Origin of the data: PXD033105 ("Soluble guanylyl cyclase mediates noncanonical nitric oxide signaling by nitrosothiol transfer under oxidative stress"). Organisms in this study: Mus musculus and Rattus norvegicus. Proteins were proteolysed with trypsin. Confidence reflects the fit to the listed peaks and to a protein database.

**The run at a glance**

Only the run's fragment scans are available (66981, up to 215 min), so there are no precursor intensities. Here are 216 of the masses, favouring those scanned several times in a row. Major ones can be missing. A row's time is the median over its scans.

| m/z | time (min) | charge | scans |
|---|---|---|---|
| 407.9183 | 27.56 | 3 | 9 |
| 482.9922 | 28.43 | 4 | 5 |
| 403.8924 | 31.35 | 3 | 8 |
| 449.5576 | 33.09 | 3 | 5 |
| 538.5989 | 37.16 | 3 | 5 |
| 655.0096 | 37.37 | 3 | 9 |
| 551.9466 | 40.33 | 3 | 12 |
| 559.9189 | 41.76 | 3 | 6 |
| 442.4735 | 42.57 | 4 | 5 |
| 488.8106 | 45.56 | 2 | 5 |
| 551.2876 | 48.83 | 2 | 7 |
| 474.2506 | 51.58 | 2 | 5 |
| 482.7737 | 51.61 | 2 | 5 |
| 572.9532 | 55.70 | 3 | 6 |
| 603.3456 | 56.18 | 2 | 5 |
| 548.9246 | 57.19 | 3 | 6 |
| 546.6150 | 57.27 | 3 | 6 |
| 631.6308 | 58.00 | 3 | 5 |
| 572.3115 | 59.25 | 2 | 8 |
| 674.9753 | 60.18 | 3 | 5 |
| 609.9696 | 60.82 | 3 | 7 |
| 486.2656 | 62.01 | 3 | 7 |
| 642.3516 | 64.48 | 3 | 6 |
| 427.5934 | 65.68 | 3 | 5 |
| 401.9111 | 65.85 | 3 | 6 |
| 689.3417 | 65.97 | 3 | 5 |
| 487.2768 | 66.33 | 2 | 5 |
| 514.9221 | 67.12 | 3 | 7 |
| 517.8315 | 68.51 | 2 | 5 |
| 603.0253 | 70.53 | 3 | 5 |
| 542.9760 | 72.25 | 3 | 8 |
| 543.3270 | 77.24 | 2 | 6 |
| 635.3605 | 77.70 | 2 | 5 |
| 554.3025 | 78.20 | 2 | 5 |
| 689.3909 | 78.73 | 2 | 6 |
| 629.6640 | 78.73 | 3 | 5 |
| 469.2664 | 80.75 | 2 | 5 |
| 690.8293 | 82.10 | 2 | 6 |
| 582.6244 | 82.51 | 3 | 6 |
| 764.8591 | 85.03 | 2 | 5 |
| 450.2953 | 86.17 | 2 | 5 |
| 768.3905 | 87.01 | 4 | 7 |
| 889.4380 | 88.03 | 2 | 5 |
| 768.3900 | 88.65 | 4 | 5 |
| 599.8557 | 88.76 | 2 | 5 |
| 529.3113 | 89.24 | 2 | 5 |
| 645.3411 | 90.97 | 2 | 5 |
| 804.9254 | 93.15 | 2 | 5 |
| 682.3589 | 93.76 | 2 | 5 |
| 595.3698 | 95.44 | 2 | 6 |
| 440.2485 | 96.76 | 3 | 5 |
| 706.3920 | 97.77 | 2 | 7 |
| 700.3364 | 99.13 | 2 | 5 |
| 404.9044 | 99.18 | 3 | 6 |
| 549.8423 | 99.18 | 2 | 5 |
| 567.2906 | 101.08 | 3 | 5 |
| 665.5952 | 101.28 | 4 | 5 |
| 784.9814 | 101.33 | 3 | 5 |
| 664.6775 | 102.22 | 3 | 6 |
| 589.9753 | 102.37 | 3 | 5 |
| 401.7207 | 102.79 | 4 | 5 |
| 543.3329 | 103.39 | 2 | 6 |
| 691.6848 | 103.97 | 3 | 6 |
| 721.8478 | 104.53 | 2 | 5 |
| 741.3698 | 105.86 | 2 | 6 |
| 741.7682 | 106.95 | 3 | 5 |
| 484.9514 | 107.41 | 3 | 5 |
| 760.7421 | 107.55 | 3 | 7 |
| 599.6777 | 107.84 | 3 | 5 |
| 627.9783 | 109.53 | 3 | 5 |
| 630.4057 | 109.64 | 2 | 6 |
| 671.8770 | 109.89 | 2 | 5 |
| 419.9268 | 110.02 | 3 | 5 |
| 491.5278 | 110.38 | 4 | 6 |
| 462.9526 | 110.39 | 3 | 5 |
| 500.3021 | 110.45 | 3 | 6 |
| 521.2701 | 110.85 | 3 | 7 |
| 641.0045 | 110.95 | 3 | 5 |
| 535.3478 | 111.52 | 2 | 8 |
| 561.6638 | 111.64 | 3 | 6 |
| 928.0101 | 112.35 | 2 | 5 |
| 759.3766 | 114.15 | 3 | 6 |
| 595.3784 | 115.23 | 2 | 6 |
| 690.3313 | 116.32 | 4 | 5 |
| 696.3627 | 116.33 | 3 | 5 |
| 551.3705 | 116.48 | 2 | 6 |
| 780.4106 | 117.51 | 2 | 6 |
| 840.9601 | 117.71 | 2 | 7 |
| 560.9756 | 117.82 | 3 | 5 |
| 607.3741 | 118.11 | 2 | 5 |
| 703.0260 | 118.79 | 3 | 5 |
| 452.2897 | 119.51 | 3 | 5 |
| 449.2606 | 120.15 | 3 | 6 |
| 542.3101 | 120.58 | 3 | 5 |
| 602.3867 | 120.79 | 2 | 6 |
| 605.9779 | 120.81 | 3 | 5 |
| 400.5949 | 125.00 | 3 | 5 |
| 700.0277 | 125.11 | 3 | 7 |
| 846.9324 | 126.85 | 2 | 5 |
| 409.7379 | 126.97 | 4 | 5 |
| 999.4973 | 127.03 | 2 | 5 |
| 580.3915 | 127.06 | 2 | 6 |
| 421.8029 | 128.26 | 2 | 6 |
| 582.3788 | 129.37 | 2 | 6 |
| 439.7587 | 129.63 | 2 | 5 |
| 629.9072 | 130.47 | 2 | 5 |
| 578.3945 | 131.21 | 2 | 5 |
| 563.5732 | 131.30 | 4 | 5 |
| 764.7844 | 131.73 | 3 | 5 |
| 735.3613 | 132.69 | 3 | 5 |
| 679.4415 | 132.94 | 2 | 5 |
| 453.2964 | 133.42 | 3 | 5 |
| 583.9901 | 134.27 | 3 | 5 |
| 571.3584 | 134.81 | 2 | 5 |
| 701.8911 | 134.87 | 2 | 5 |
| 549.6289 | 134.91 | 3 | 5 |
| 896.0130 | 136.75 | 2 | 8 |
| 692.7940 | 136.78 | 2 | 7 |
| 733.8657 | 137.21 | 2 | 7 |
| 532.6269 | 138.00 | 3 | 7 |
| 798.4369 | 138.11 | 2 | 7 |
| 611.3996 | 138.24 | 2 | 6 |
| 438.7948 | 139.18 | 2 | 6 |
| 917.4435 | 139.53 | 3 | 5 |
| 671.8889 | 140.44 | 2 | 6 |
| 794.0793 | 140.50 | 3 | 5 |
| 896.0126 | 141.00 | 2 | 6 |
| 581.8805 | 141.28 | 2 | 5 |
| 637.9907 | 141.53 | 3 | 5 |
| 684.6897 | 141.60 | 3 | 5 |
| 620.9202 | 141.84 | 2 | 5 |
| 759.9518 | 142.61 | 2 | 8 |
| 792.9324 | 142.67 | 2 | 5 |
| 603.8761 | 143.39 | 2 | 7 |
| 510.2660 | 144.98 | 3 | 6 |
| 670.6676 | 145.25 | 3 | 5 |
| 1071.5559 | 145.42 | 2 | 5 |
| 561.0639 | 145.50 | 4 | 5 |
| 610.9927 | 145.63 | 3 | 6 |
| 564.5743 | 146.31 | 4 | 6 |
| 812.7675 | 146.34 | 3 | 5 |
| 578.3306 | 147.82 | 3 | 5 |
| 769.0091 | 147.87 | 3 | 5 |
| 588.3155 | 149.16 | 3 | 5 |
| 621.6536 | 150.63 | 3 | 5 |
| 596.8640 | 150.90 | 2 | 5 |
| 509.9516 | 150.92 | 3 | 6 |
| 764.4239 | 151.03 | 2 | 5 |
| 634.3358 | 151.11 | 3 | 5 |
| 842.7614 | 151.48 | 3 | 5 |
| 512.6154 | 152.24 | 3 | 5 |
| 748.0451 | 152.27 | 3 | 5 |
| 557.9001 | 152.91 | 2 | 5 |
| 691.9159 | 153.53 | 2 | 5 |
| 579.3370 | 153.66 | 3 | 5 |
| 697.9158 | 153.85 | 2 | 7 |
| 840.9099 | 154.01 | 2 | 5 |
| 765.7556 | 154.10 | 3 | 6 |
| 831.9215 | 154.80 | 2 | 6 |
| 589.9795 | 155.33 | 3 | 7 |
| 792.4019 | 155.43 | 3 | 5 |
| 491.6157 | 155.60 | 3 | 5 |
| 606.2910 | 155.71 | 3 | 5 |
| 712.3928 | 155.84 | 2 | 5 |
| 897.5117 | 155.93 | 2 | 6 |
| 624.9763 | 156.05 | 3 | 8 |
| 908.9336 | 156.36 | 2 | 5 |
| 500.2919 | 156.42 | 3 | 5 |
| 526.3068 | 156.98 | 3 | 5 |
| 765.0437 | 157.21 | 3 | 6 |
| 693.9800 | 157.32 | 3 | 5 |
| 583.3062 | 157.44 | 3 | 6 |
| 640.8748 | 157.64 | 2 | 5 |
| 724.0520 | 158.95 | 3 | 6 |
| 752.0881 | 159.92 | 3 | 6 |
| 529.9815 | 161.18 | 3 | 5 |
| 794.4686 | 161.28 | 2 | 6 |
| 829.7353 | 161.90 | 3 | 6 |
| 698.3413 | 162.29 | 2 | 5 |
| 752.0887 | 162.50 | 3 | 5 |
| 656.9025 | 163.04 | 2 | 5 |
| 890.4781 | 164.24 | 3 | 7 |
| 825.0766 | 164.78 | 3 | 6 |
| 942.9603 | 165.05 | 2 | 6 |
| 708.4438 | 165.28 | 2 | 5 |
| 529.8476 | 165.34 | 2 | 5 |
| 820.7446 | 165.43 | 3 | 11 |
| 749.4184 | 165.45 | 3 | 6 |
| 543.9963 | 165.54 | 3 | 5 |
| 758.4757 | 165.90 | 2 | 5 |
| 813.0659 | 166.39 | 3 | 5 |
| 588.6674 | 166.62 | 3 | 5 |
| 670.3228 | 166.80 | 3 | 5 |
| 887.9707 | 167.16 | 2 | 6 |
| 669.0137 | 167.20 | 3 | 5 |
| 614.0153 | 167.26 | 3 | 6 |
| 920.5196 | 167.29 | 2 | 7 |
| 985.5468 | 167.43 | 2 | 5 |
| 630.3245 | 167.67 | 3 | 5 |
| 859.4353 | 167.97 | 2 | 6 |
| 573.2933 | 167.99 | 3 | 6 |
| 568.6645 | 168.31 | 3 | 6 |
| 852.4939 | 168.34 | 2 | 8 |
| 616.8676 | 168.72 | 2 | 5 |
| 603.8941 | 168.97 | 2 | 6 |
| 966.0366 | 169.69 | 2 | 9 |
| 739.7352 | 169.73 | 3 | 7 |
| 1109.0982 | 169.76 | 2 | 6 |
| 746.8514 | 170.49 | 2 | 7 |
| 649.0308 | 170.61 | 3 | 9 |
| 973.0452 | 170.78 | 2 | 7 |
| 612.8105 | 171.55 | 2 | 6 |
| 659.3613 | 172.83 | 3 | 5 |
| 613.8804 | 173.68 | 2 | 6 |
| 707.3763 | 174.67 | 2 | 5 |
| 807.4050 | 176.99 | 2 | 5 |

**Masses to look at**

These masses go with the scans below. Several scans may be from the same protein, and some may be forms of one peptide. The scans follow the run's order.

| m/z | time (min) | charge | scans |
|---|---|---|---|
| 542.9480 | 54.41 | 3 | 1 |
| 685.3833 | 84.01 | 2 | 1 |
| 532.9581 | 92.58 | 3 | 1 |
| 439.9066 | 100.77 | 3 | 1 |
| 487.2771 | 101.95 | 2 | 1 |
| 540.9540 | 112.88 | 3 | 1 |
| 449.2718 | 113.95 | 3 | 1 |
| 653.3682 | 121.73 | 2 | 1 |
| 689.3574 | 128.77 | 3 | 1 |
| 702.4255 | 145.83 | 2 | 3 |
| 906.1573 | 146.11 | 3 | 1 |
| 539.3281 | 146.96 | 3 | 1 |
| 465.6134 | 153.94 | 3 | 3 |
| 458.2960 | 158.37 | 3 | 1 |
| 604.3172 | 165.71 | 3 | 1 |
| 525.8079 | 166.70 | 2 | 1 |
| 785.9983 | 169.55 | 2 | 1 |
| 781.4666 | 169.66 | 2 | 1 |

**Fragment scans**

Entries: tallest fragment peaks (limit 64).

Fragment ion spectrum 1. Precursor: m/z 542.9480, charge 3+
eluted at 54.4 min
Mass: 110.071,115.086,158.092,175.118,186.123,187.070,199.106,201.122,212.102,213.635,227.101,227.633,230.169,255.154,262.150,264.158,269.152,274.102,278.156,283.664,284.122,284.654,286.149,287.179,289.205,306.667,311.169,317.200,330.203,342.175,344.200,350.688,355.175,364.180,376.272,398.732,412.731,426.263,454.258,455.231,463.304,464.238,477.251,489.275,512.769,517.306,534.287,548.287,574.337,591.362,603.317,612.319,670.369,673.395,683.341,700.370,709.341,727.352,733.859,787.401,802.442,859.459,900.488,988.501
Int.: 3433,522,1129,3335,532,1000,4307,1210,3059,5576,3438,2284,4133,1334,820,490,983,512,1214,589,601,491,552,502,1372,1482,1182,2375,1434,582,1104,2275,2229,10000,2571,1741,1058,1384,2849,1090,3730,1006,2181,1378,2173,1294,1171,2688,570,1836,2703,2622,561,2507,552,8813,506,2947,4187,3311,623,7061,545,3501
Proposed peptide: [TMT6plex]-SHTGDLSPNVQSR (prob. 0.99)
Protein: Arf-GAP with SH3 domain, ANK repeat and PH domain-containing protein 1 (Asap1, Q1AAU6, Rattus norvegicus)
Identified fragments: b5^2 at 364.180; y6 at 700.370; tag ion at 230.169; immonium H at 110.071; y1 at 175.118; y7 at 787.401; internal PN at 212.102; b5 at 727.352; b2 at 454.258; y5 at 603.317; b1 at 317.200; b2^2 at 227.633; y6^2 at 350.688; b5-H2O^2 at 355.175; b4^2 at 306.667; a2 at 426.263; y4 at 489.275; a1 at 289.205; b3^2 at 278.156; internal LS at 201.122; internal PNV at 311.169; y1-NH3 at 158.092; b7-H2O^2 at 455.231; b7^2 at 464.238; b3-H2O^2 at 269.152; y2 at 262.150; y6-NH3^2 at 342.175; b11^2 at 683.341; y8 at 900.488; internal TGD at 274.102; b5-H2O at 709.341

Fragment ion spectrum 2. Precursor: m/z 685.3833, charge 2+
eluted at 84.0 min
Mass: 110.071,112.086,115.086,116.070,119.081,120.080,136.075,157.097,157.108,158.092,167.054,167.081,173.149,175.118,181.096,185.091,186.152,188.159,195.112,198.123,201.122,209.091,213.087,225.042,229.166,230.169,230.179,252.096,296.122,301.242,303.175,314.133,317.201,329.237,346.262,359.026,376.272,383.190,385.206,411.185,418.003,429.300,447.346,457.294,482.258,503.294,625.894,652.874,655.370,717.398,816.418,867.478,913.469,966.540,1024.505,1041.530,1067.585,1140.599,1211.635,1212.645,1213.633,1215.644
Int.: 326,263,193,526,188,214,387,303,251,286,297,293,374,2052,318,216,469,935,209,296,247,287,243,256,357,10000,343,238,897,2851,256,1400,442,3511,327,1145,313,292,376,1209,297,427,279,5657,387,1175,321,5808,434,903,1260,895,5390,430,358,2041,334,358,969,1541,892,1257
Proposed peptide: [TMT6plex]-VQPPSEVTQR (prob. 0.99)
Protein: Arf-GAP with SH3 domain, ANK repeat and PH domain-containing protein 1 (Asap1, Q1AAU6, Rattus norvegicus)
Identified fragments: tag ion at 230.169; b2 at 457.294; y8 at 913.469; b1 at 329.237; a1 at 301.242; y1 at 175.118; y9 at 1041.530; internal PSE at 314.133; y7 at 816.418; internal PPSE at 411.185; y4 at 503.294; internal PSE-H2O at 296.122; b6 at 867.478; b7 at 966.540; a2 at 429.300; y9-NH3 at 1024.505; b8 at 1067.585; internal PS-CO at 157.097; internal PS-H2O at 167.081; y1-NH3 at 158.092; immonium R-NH3 at 112.086; y2 at 303.175; y1-H2O at 157.108; internal VT at 201.122; internal PS at 185.091; internal PP at 195.112

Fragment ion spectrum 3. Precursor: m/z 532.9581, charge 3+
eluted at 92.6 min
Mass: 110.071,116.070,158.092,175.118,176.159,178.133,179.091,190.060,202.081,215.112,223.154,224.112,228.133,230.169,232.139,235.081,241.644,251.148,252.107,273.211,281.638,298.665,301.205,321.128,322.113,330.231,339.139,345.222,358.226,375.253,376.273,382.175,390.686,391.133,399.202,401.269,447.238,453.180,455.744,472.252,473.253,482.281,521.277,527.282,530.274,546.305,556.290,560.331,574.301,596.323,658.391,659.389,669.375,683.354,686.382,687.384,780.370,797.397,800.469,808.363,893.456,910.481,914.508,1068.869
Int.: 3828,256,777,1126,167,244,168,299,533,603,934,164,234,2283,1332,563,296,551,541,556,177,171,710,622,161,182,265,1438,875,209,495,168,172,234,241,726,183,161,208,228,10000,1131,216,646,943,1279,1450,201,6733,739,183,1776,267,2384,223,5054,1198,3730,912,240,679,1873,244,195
Proposed peptide: [TMT6plex]-AGDTILNSNHIGR (prob. 0.99)
Protein: Large ribosomal subunit protein uL2m (Mrpl2, Q498T4, Rattus norvegicus)
Identified fragments: b3 at 473.253; b4 at 574.301; b5 at 687.384; immonium H at 110.071; y7 at 797.397; y6 at 683.354; tag ion at 230.169; y8 at 910.481; a5 at 659.389; b4-H2O at 556.290; y3 at 345.222; y2 at 232.139; a4 at 546.305; y7-NH3 at 780.370; y4 at 482.281; y1 at 175.118; internal HI-CO at 223.154; b6 at 800.469; b2 at 358.226; y1-NH3 at 158.092; y5 at 596.323; b1 at 301.205; y8-NH3 at 893.456; precursor-NH3^3 at 527.282; internal SNH-H2O at 321.128; y2-NH3 at 215.112; a1 at 273.211; internal HI at 251.148; internal NH at 252.107; internal NS at 202.081; y4^2 at 241.644; b5-H2O at 669.375; internal SNH at 339.139; b7 at 914.508; y7^2 at 399.202; internal LN at 228.133; y8^2 at 455.744; a2 at 330.231; y7-NH3^2 at 390.686; y5^2 at 298.665; internal NH-CO at 224.112; internal NSNH at 453.180

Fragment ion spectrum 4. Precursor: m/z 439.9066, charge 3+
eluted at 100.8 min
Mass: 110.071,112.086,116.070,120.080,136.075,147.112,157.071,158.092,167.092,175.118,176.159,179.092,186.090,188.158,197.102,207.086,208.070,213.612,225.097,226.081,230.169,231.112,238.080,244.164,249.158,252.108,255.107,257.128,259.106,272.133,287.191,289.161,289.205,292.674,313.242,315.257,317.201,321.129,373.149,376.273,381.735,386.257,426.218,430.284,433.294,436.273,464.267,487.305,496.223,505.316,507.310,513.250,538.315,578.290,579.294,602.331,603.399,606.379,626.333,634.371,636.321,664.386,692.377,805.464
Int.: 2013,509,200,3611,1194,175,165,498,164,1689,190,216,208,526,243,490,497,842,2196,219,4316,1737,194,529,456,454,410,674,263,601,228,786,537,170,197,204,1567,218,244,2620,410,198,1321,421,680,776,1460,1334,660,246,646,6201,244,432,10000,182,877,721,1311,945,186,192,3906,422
Proposed peptide: [TMT6plex]-SFDLISHNR (prob. 0.99)
Protein: Arf-GAP with SH3 domain, ANK repeat and PH domain-containing protein 1 (Asap1, Q1AAU6, Rattus norvegicus)
Identified fragments: b3 at 579.294; y4 at 513.250; tag ion at 230.169; b4 at 692.377; immonium F at 120.080; internal SH at 225.097; immonium H at 110.071; y1 at 175.118; b1 at 317.201; b2 at 464.267; y3 at 426.218; y5 at 626.333; y3^2 at 213.612; y2 at 289.161; a2 at 436.273; y4^2 at 257.128; y4-NH3 at 496.223; y2-NH3 at 272.133; a1 at 289.205; immonium R-NH3 at 112.086; y1-NH3 at 158.092; internal SH-H2O at 207.086; internal HN at 252.108; b5 at 805.464; internal SH-CO at 197.102; a4 at 664.386

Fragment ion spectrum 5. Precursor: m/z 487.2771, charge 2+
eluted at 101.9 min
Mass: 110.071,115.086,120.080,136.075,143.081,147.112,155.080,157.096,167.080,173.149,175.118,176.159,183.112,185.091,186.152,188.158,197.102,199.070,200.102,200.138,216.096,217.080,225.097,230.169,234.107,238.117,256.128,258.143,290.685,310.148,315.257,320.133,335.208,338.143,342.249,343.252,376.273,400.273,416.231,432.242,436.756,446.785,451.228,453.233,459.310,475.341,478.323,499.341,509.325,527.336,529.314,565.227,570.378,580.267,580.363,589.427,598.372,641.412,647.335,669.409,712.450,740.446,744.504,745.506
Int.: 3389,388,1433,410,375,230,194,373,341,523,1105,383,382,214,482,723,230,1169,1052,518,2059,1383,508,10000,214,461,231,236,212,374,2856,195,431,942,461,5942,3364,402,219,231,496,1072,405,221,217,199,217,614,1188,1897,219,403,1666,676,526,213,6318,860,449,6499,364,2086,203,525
Proposed peptide: [TMT6plex]-LPSAAAQS (prob. 0.90); or [TMT6plex]-IPSAAAQS (prob. 0.05)
Protein: Large ribosomal subunit protein uL2m (Mrpl2, Q498T4, Rattus norvegicus)
Identified fragments, taking the likeliest candidate: tag ion at 230.169; b5 at 669.409; b4 at 598.372; b1 at 343.252; a1 at 315.257; b6 at 740.446; y2-H2O at 216.096; b3 at 527.336; a4 at 570.378; y2-NH3 at 217.080; b3-H2O at 509.325; internal AQ at 200.102; a5 at 641.412; a3 at 499.341; b4-H2O at 580.363; internal PSA-H2O at 238.117; internal AA-CO at 115.086; internal AA at 143.081; internal PS-CO at 157.096; a6 at 712.450; internal PS-H2O at 167.080; internal PSA at 256.128; internal PS at 185.091; y2 at 234.107

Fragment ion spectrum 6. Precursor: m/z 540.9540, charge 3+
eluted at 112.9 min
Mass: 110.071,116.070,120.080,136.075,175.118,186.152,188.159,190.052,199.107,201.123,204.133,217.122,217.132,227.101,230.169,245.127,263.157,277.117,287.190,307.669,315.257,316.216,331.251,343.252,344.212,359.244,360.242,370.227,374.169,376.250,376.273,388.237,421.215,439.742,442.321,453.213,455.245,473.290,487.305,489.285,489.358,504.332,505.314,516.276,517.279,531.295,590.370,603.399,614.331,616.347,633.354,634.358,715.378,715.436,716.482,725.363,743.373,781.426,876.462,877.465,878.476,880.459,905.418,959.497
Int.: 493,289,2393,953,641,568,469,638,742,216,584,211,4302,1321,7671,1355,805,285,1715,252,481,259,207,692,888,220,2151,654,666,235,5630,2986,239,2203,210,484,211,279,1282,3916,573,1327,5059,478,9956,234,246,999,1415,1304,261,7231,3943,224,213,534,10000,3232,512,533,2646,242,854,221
Proposed peptide: [TMT6plex]-GTEPEPFEEK[TMT6plex] (prob. 0.99)
Protein: Large ribosomal subunit protein uL2m (Mrpl2, Q498T4, Rattus norvegicus)
Identified fragments: b5 at 743.373; b3 at 517.279; tag ion at 230.169; y3 at 634.358; y1 at 376.273; y2 at 505.314; internal PF-CO at 217.132; a5 at 715.378; a3 at 489.285; y4 at 781.426; b2 at 388.237; y5 at 878.476; immonium F at 120.080; y5^2 at 439.742; a2 at 360.242; b1 at 287.190; b4 at 614.331; internal PF at 245.127; internal EP at 227.101; y3-H2O at 616.347; y2-H2O at 487.305; internal EP-CO at 199.107; internal EPF at 374.169; b2-H2O at 370.227; b5-H2O at 725.363; internal FE at 277.117; y1-NH3 at 359.244

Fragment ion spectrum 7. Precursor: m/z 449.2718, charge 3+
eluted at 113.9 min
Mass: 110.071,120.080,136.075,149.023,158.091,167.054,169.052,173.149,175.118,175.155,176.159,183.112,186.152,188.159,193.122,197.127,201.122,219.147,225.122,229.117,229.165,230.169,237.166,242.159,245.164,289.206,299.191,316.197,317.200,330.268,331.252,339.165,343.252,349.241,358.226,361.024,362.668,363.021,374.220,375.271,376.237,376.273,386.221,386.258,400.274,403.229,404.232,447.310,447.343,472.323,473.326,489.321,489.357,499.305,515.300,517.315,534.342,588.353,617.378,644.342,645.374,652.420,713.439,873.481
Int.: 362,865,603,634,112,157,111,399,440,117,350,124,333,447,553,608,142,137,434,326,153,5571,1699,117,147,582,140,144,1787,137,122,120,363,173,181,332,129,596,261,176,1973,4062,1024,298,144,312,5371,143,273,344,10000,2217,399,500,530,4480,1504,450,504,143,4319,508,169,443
Proposed peptide: [TMT6plex]-SSLQLDPK[TMT6plex] (prob. 0.99)
Protein: Arf-GAP with SH3 domain, ANK repeat and PH domain-containing protein 1 (Asap1, Q1AAU6, Rattus norvegicus)
Identified fragments: y2 at 473.326; tag ion at 230.169; b2 at 404.232; b3 at 517.315; b4 at 645.374; y1 at 376.273; a3 at 489.321; a2 at 376.237; b1 at 317.200; y2^2 at 237.166; b2-H2O at 386.221; a1 at 289.206; a4 at 617.378; b3-H2O at 499.305; y3 at 588.353; b6 at 873.481; internal LD at 229.117; internal SL at 201.122; internal SL-H2O at 183.112

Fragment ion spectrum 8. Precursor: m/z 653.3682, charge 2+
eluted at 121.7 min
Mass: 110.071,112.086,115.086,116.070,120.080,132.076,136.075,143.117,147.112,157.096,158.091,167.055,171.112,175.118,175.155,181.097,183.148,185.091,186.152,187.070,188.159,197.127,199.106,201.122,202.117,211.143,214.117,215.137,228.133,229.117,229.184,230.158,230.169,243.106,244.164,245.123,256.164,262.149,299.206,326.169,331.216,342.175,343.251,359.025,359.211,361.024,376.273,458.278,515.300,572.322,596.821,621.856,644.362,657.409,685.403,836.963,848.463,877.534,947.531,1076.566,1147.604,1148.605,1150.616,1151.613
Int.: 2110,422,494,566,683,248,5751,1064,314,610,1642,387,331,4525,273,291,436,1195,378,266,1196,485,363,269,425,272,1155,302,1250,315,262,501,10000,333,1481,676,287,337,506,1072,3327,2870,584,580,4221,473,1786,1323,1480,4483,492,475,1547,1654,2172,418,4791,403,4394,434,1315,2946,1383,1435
Proposed peptide: [TMT6plex]-EVGGLYVPSR (prob. 0.99)
Protein: Arf-GAP with SH3 domain, ANK repeat and PH domain-containing protein 1 (Asap1, Q1AAU6, Rattus norvegicus)
Identified fragments: tag ion at 230.169; immonium Y at 136.075; b6 at 848.463; y1 at 175.118; b4 at 572.322; b7 at 947.531; b1 at 359.211; a1 at 331.216; y3-NH3 at 342.175; b5 at 685.403; a5 at 657.409; y1-NH3 at 158.091; precursor-H2O^2 at 644.362; b3 at 515.300; b2 at 458.278; internal GGL at 228.133; internal PS at 185.091; internal VGG at 214.117; internal GL-CO at 143.117; y2-NH3 at 245.123; internal VG at 157.096; internal VP at 197.127; immonium R-NH3 at 112.086; y2 at 262.149; internal GL at 171.112

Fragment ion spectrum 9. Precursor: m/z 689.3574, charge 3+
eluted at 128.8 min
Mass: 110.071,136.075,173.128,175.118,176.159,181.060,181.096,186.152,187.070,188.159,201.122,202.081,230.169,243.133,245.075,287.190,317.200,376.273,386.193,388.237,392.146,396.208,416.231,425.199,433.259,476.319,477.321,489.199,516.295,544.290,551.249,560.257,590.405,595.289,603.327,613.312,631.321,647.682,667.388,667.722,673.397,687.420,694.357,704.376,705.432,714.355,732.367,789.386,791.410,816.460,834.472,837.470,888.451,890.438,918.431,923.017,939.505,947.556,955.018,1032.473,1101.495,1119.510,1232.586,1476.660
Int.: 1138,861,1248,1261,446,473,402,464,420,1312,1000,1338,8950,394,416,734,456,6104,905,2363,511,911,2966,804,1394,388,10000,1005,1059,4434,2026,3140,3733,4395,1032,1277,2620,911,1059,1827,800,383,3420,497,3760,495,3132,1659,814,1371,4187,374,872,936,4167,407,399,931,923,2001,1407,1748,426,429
Proposed peptide: [TMT6plex]-GEQSTGENSLEDLTK[TMT6plex] (prob. 0.99)
Protein: Arf-GAP with SH3 domain, ANK repeat and PH domain-containing protein 1 (Asap1, Q1AAU6, Rattus norvegicus)
Identified fragments: y2 at 477.321; tag ion at 230.169; y1 at 376.273; b3 at 544.290; y5 at 834.472; b7 at 918.431; y4 at 705.432; y3 at 590.405; b5 at 732.367; b2 at 416.231; b4 at 631.321; a2 at 388.237; b8 at 1032.473; b9 at 1119.510; b6 at 789.386; b9-H2O at 1101.495; y5-H2O at 816.460; internal NS at 202.081; b4-H2O at 613.312; internal SL-CO at 173.128; a3 at 516.295; a4 at 603.327; internal SL at 201.122; y14^2 at 890.438; y6 at 947.556; b1 at 287.190; a5 at 704.376; b5-H2O at 714.355; b12 at 1476.660; b10 at 1232.586; internal GE at 187.070; internal ED at 245.075; internal LE at 243.133; y4-H2O at 687.420

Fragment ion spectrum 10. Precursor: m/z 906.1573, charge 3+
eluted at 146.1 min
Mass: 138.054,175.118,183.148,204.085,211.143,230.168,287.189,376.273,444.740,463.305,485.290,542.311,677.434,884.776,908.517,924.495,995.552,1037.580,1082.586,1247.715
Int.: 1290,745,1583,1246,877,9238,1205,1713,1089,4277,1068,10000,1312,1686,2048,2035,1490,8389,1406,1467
Proposed peptide: [TMT6plex]-GPTGPPSTLPLGTQTSSGSSTLSK[TMT6plex] (prob. 0.99)
Protein: Arf-GAP with SH3 domain, ANK repeat and PH domain-containing protein 1 (Asap1, Q1AAU6, Rattus norvegicus)
Identified fragments: b4 at 542.311; tag ion at 230.168; b9 at 1037.580; y2 at 463.305; y7 at 908.517; b8 at 924.495; y1 at 376.273; internal LP-CO at 183.148; y8 at 995.552; b11 at 1247.715; y9 at 1082.586; y4 at 677.434; b1 at 287.189; b3 at 485.290; internal LP at 211.143

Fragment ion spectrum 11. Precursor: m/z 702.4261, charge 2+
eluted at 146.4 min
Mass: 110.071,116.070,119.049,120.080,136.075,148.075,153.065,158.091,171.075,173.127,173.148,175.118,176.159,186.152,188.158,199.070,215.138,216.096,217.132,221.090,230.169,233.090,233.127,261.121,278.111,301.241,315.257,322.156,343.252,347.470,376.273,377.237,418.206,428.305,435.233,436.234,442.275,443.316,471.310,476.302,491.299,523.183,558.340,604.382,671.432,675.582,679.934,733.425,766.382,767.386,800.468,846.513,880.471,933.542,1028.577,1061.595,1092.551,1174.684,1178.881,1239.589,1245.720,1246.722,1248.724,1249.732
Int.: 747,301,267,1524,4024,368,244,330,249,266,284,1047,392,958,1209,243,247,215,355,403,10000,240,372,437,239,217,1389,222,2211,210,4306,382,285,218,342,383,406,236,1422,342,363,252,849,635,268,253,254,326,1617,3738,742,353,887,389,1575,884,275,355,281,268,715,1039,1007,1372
Proposed peptide: [TMT6plex]-IQSLELDK[TMT6plex] (prob. 0.99)
Protein: Arf-GAP with SH3 domain, ANK repeat and PH domain-containing protein 1 (Asap1, Q1AAU6, Rattus norvegicus)
Identified fragments: tag ion at 230.169; y1 at 376.273; b1 at 343.252; b7 at 1028.577; b2 at 471.310; a1 at 315.257; y7 at 1061.595; b3 at 558.340; b5 at 800.468; y3 at 604.382; y6 at 933.542; y2 at 491.299; y5 at 846.513; y4 at 733.425; a2 at 443.316

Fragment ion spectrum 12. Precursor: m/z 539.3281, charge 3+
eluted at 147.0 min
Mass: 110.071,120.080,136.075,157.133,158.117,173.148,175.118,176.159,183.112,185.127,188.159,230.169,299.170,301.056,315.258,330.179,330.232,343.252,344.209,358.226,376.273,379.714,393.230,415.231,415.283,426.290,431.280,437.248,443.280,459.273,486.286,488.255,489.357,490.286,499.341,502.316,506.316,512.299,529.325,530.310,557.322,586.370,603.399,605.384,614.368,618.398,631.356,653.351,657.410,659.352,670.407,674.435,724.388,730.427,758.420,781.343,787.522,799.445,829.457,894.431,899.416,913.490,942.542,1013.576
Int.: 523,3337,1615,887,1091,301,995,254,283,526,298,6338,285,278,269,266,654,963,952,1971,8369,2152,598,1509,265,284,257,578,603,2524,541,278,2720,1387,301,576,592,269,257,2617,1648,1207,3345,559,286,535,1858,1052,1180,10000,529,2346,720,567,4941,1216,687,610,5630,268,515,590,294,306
Proposed peptide: [TMT6plex]-QTAEVALANLK[TMT6plex] (prob. 0.99)
Protein: Protein bicaudal D homolog 1 (Bicd1, Q8BR07, Mus musculus) (or a close relative)
Identified fragments: b4 at 659.352; y1 at 376.273; tag ion at 230.169; b6 at 829.457; b5 at 758.420; y3 at 603.399; y2 at 489.357; b3 at 530.310; b2 at 459.273; y4 at 674.435; b1 at 358.226; a4 at 631.356; y3-NH3 at 586.370; y4-NH3 at 657.410; internal AL-CO at 157.133; y5 at 787.522; a1 at 330.232; a3 at 502.316; a5 at 730.427; internal AL at 185.127; b8 at 1013.576; b7 at 942.542; internal LAN at 299.170; b3-H2O at 512.299; a2 at 431.280

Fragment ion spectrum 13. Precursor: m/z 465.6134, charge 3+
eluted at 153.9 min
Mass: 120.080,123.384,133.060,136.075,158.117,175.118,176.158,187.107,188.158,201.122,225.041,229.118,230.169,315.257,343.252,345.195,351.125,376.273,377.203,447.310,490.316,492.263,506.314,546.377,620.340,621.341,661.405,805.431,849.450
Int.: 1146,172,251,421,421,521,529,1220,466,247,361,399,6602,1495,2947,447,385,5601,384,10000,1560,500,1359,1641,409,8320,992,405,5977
Proposed peptide: [TMT6plex]-LYDIDVAK[TMT6plex] (prob. 0.99)
Protein: Large ribosomal subunit protein uL23 (Rpl23a, P62752, Rattus norvegicus)
Identified fragments: y2 at 447.310; b3 at 621.341; tag ion at 230.169; b5 at 849.450; y1 at 376.273; b1 at 343.252; y3 at 546.377; a1 at 315.257; b2 at 506.314; y4 at 661.405; immonium Y at 136.075; internal DI at 229.118; internal DI-CO at 201.122

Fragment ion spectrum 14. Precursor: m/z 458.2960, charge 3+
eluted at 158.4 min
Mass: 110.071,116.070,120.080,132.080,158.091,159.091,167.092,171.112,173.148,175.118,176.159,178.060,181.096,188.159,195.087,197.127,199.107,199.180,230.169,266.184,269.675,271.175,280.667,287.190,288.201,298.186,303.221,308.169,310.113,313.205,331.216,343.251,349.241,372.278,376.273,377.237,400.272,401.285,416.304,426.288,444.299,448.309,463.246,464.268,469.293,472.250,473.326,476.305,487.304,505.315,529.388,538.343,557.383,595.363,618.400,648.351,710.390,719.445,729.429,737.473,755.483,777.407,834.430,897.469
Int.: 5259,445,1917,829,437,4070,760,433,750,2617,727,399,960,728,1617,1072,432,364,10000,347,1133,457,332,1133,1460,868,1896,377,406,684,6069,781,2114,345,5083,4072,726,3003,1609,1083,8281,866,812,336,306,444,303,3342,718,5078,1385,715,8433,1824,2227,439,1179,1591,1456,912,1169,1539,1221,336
Proposed peptide: [TMT6plex]-TLIPTLEK[TMT6plex] (prob. 0.99)
Protein: Pumilio homolog 3 (Pum3, Q562C7, Rattus norvegicus)
Identified fragments: tag ion at 230.169; b3 at 557.383; b2 at 444.299; b1 at 331.216; y1 at 376.273; y2 at 505.315; y3 at 618.400; a1 at 303.221; a2 at 416.304; y4 at 719.445; a3 at 529.388; b5 at 755.483; b2-H2O at 426.288; internal PT-H2O at 181.096; b5-H2O at 737.473; y2-H2O at 487.304; internal PT-CO at 171.112; internal PT at 199.107

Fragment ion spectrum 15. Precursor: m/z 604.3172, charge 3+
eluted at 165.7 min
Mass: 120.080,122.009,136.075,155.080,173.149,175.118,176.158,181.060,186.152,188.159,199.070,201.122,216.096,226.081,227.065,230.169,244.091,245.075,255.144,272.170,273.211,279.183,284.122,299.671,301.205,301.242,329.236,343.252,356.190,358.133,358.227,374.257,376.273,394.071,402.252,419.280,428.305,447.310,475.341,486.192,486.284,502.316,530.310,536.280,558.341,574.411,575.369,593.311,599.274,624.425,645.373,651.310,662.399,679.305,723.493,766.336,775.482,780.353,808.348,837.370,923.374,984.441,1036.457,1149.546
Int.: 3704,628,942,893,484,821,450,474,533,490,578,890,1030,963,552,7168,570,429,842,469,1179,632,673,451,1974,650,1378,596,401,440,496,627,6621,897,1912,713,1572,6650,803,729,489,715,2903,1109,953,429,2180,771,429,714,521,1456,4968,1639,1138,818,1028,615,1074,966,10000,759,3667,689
Proposed peptide: [TMT6plex]-ATQC[Methylthio]EDLLSQAK[TMT6plex] (prob. 0.99)
Protein: Arf-GAP with SH3 domain, ANK repeat and PH domain-containing protein 1 (Asap1, Q1AAU6, Rattus norvegicus)
Identified fragments: b6 at 923.374; tag ion at 230.169; y2 at 447.310; y1 at 376.273; y4 at 662.399; b7 at 1036.457; b3 at 530.310; y3 at 575.369; b1 at 301.205; b2 at 402.252; b4 at 679.305; a4 at 651.310; a1 at 273.211; b5 at 808.348; internal SQ at 216.096; y5 at 775.482; y3-NH3 at 558.341; internal C[Methylthio]ED at 394.071; internal LS at 201.122; a3 at 502.316; b8 at 1149.546; a2 at 374.257; a5 at 780.353; internal ED-H2O at 227.065; y4-NH3 at 645.373; internal ED at 245.075

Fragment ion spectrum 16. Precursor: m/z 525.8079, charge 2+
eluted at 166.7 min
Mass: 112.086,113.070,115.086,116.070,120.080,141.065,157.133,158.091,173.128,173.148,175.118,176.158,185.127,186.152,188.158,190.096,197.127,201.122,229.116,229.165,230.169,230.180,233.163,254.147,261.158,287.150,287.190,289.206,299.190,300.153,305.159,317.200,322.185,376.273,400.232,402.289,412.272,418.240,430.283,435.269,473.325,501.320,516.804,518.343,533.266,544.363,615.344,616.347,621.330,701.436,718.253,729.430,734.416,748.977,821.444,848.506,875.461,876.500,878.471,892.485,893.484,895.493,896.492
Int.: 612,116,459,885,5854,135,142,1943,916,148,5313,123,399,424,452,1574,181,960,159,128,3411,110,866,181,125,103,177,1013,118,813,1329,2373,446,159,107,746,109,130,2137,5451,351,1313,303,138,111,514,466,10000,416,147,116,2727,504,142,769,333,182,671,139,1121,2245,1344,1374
Proposed peptide: [TMT6plex]-SLADLFR (prob. 0.99)
Protein: Transforming acidic coiled-coil-containing protein 2 (Tacc2, Q9JJG0, Mus musculus)
Identified fragments: b4 at 616.347; immonium F at 120.080; y3 at 435.269; y1 at 175.118; tag ion at 230.169; b5 at 729.430; b1 at 317.200; b2 at 430.283; y1-NH3 at 158.091; y2-NH3 at 305.159; b3 at 501.320; a1 at 289.206; internal DL-CO at 201.122; internal LF-CO at 233.163; internal LAD at 300.153; a2 at 402.289; b6 at 876.500; immonium R-NH3 at 112.086; y6 at 734.416; y2 at 322.185; y5 at 621.330; internal LA at 185.127; a3 at 473.325; a6 at 848.506; precursor-H2O^2 at 516.804; internal DL at 229.116; a5 at 701.436; internal LA-CO at 157.133; y3-NH3 at 418.240; internal LF at 261.158; y4-NH3 at 533.266; b2-H2O at 412.272

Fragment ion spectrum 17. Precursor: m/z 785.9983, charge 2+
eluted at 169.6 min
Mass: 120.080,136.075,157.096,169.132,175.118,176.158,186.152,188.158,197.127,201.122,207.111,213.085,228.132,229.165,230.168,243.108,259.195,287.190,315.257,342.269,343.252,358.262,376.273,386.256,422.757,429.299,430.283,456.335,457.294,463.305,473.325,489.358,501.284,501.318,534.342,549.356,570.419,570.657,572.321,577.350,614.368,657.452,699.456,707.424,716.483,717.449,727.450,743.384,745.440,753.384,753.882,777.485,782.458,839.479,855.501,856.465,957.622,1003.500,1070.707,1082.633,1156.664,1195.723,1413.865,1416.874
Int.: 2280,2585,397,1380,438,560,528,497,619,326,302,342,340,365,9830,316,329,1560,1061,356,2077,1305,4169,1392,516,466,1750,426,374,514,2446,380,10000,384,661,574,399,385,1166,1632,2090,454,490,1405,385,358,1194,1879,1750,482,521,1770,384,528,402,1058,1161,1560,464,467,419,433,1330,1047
Proposed peptide: [TMT6plex]-GVDLLQNLIK[TMT6plex] (prob. 0.99)
Protein: Arf-GAP with SH3 domain, ANK repeat and PH domain-containing protein 1 (Asap1, Q1AAU6, Rattus norvegicus) (or a close relative)
Identified fragments: b3 at 501.284; tag ion at 230.168; y1 at 376.273; b4 at 614.368; precursor-NH3^2 at 777.485; b1 at 287.190; b2 at 386.256; a2 at 358.262; b5 at 727.450; y6 at 957.622; y4-NH3 at 699.456; b8 at 1082.633; y7 at 1070.707; b9 at 1195.723; b6 at 855.501; y4 at 716.483; y2 at 489.358; a1 at 259.195

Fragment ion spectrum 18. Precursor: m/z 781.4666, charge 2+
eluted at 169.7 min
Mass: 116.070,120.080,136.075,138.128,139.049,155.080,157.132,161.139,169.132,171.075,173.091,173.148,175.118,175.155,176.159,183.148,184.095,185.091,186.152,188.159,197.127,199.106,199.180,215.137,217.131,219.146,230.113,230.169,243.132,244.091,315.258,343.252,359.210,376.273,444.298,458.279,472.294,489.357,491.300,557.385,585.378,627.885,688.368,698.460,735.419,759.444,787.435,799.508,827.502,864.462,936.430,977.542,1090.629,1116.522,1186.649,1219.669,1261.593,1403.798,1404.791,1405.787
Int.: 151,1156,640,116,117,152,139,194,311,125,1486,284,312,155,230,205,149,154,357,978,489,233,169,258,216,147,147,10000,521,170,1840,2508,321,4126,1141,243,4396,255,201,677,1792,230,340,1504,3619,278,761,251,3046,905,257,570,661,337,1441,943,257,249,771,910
Proposed peptide: [TMT6plex]-LELILDEMK[TMT6plex] (prob. 0.95)
Protein: Pumilio homolog 3 (Pum3, Q562C7, Rattus norvegicus)
Identified fragments: tag ion at 230.169; b2 at 472.294; y1 at 376.273; b1 at 343.252; a1 at 315.258; b3 at 585.378; b4 at 698.460; b8 at 1186.649; a2 at 444.298; y8 at 1219.669; y5 at 864.462; a3 at 557.385; y7 at 1090.629; y6 at 977.542; internal EL at 243.132; internal EL-CO at 215.137

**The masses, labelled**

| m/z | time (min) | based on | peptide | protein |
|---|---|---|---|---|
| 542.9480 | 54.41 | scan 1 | [TMT6plex]-SHTGDLSPNVQSR | Asap1 |
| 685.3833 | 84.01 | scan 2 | [TMT6plex]-VQPPSEVTQR | Asap1 |
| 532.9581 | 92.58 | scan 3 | [TMT6plex]-AGDTILNSNHIGR | Mrpl2 |
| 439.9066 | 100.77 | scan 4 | [TMT6plex]-SFDLISHNR | Asap1 |
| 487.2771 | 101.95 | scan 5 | [TMT6plex]-LPSAAAQS | Mrpl2 |
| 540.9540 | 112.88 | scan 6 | [TMT6plex]-GTEPEPFEEK[TMT6plex] | Mrpl2 |
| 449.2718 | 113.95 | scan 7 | [TMT6plex]-SSLQLDPK[TMT6plex] | Asap1 |
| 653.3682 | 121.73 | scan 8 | [TMT6plex]-EVGGLYVPSR | Asap1 |
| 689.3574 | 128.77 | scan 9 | [TMT6plex]-GEQSTGENSLEDLTK[TMT6plex] | Asap1 |
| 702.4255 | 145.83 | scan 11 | [TMT6plex]-IQSLELDK[TMT6plex] | Asap1 |
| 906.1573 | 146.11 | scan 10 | [TMT6plex]-GPTGPPSTLPLGTQTSSGSSTLSK[TMT6plex] | Asap1 |
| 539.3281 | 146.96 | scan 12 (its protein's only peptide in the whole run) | [TMT6plex]-QTAEVALANLK[TMT6plex] | Bicd1 (or a close relative) (rests on one peptide) |
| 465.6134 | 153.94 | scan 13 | [TMT6plex]-LYDIDVAK[TMT6plex] | Rpl23a |
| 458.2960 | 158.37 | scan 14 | [TMT6plex]-TLIPTLEK[TMT6plex] | Pum3 |
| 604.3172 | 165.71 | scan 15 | [TMT6plex]-ATQC[Methylthio]EDLLSQAK[TMT6plex] | Asap1 |
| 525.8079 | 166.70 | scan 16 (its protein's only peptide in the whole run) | [TMT6plex]-SLADLFR | Tacc2 (rests on one peptide) |
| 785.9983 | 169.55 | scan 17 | [TMT6plex]-GVDLLQNLIK[TMT6plex] | Asap1 (or a close relative) |
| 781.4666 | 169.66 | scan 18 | [TMT6plex]-LELILDEMK[TMT6plex] | Pum3 |

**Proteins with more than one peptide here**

- Scans 1, 2, 4, 7, 8, 9, 10, 11, 15 and 17: 10 peptides of Arf-GAP with SH3 domain, ANK repeat and PH domain-containing protein 1 (Asap1, Q1AAU6, Rattus norvegicus). These scans cover residues 233-242, 295-312, 396-404, 437-451, 503-510, 694-705, 813-836 and 1026-1048 of its 1144 residues. 1 of the peptides could also come from a close relative.
- Scans 3, 5 and 6: 3 peptides of Large ribosomal subunit protein uL2m (Mrpl2, Q498T4, Rattus norvegicus). These scans cover residues 115-124, 158-170 and 297-304 of its 304 residues.
- Scans 14 and 18: 2 peptides of Pumilio homolog 3 (Pum3, Q562C7, Rattus norvegicus). These scans cover residues 301-309 and 623-630 of its 647 residues.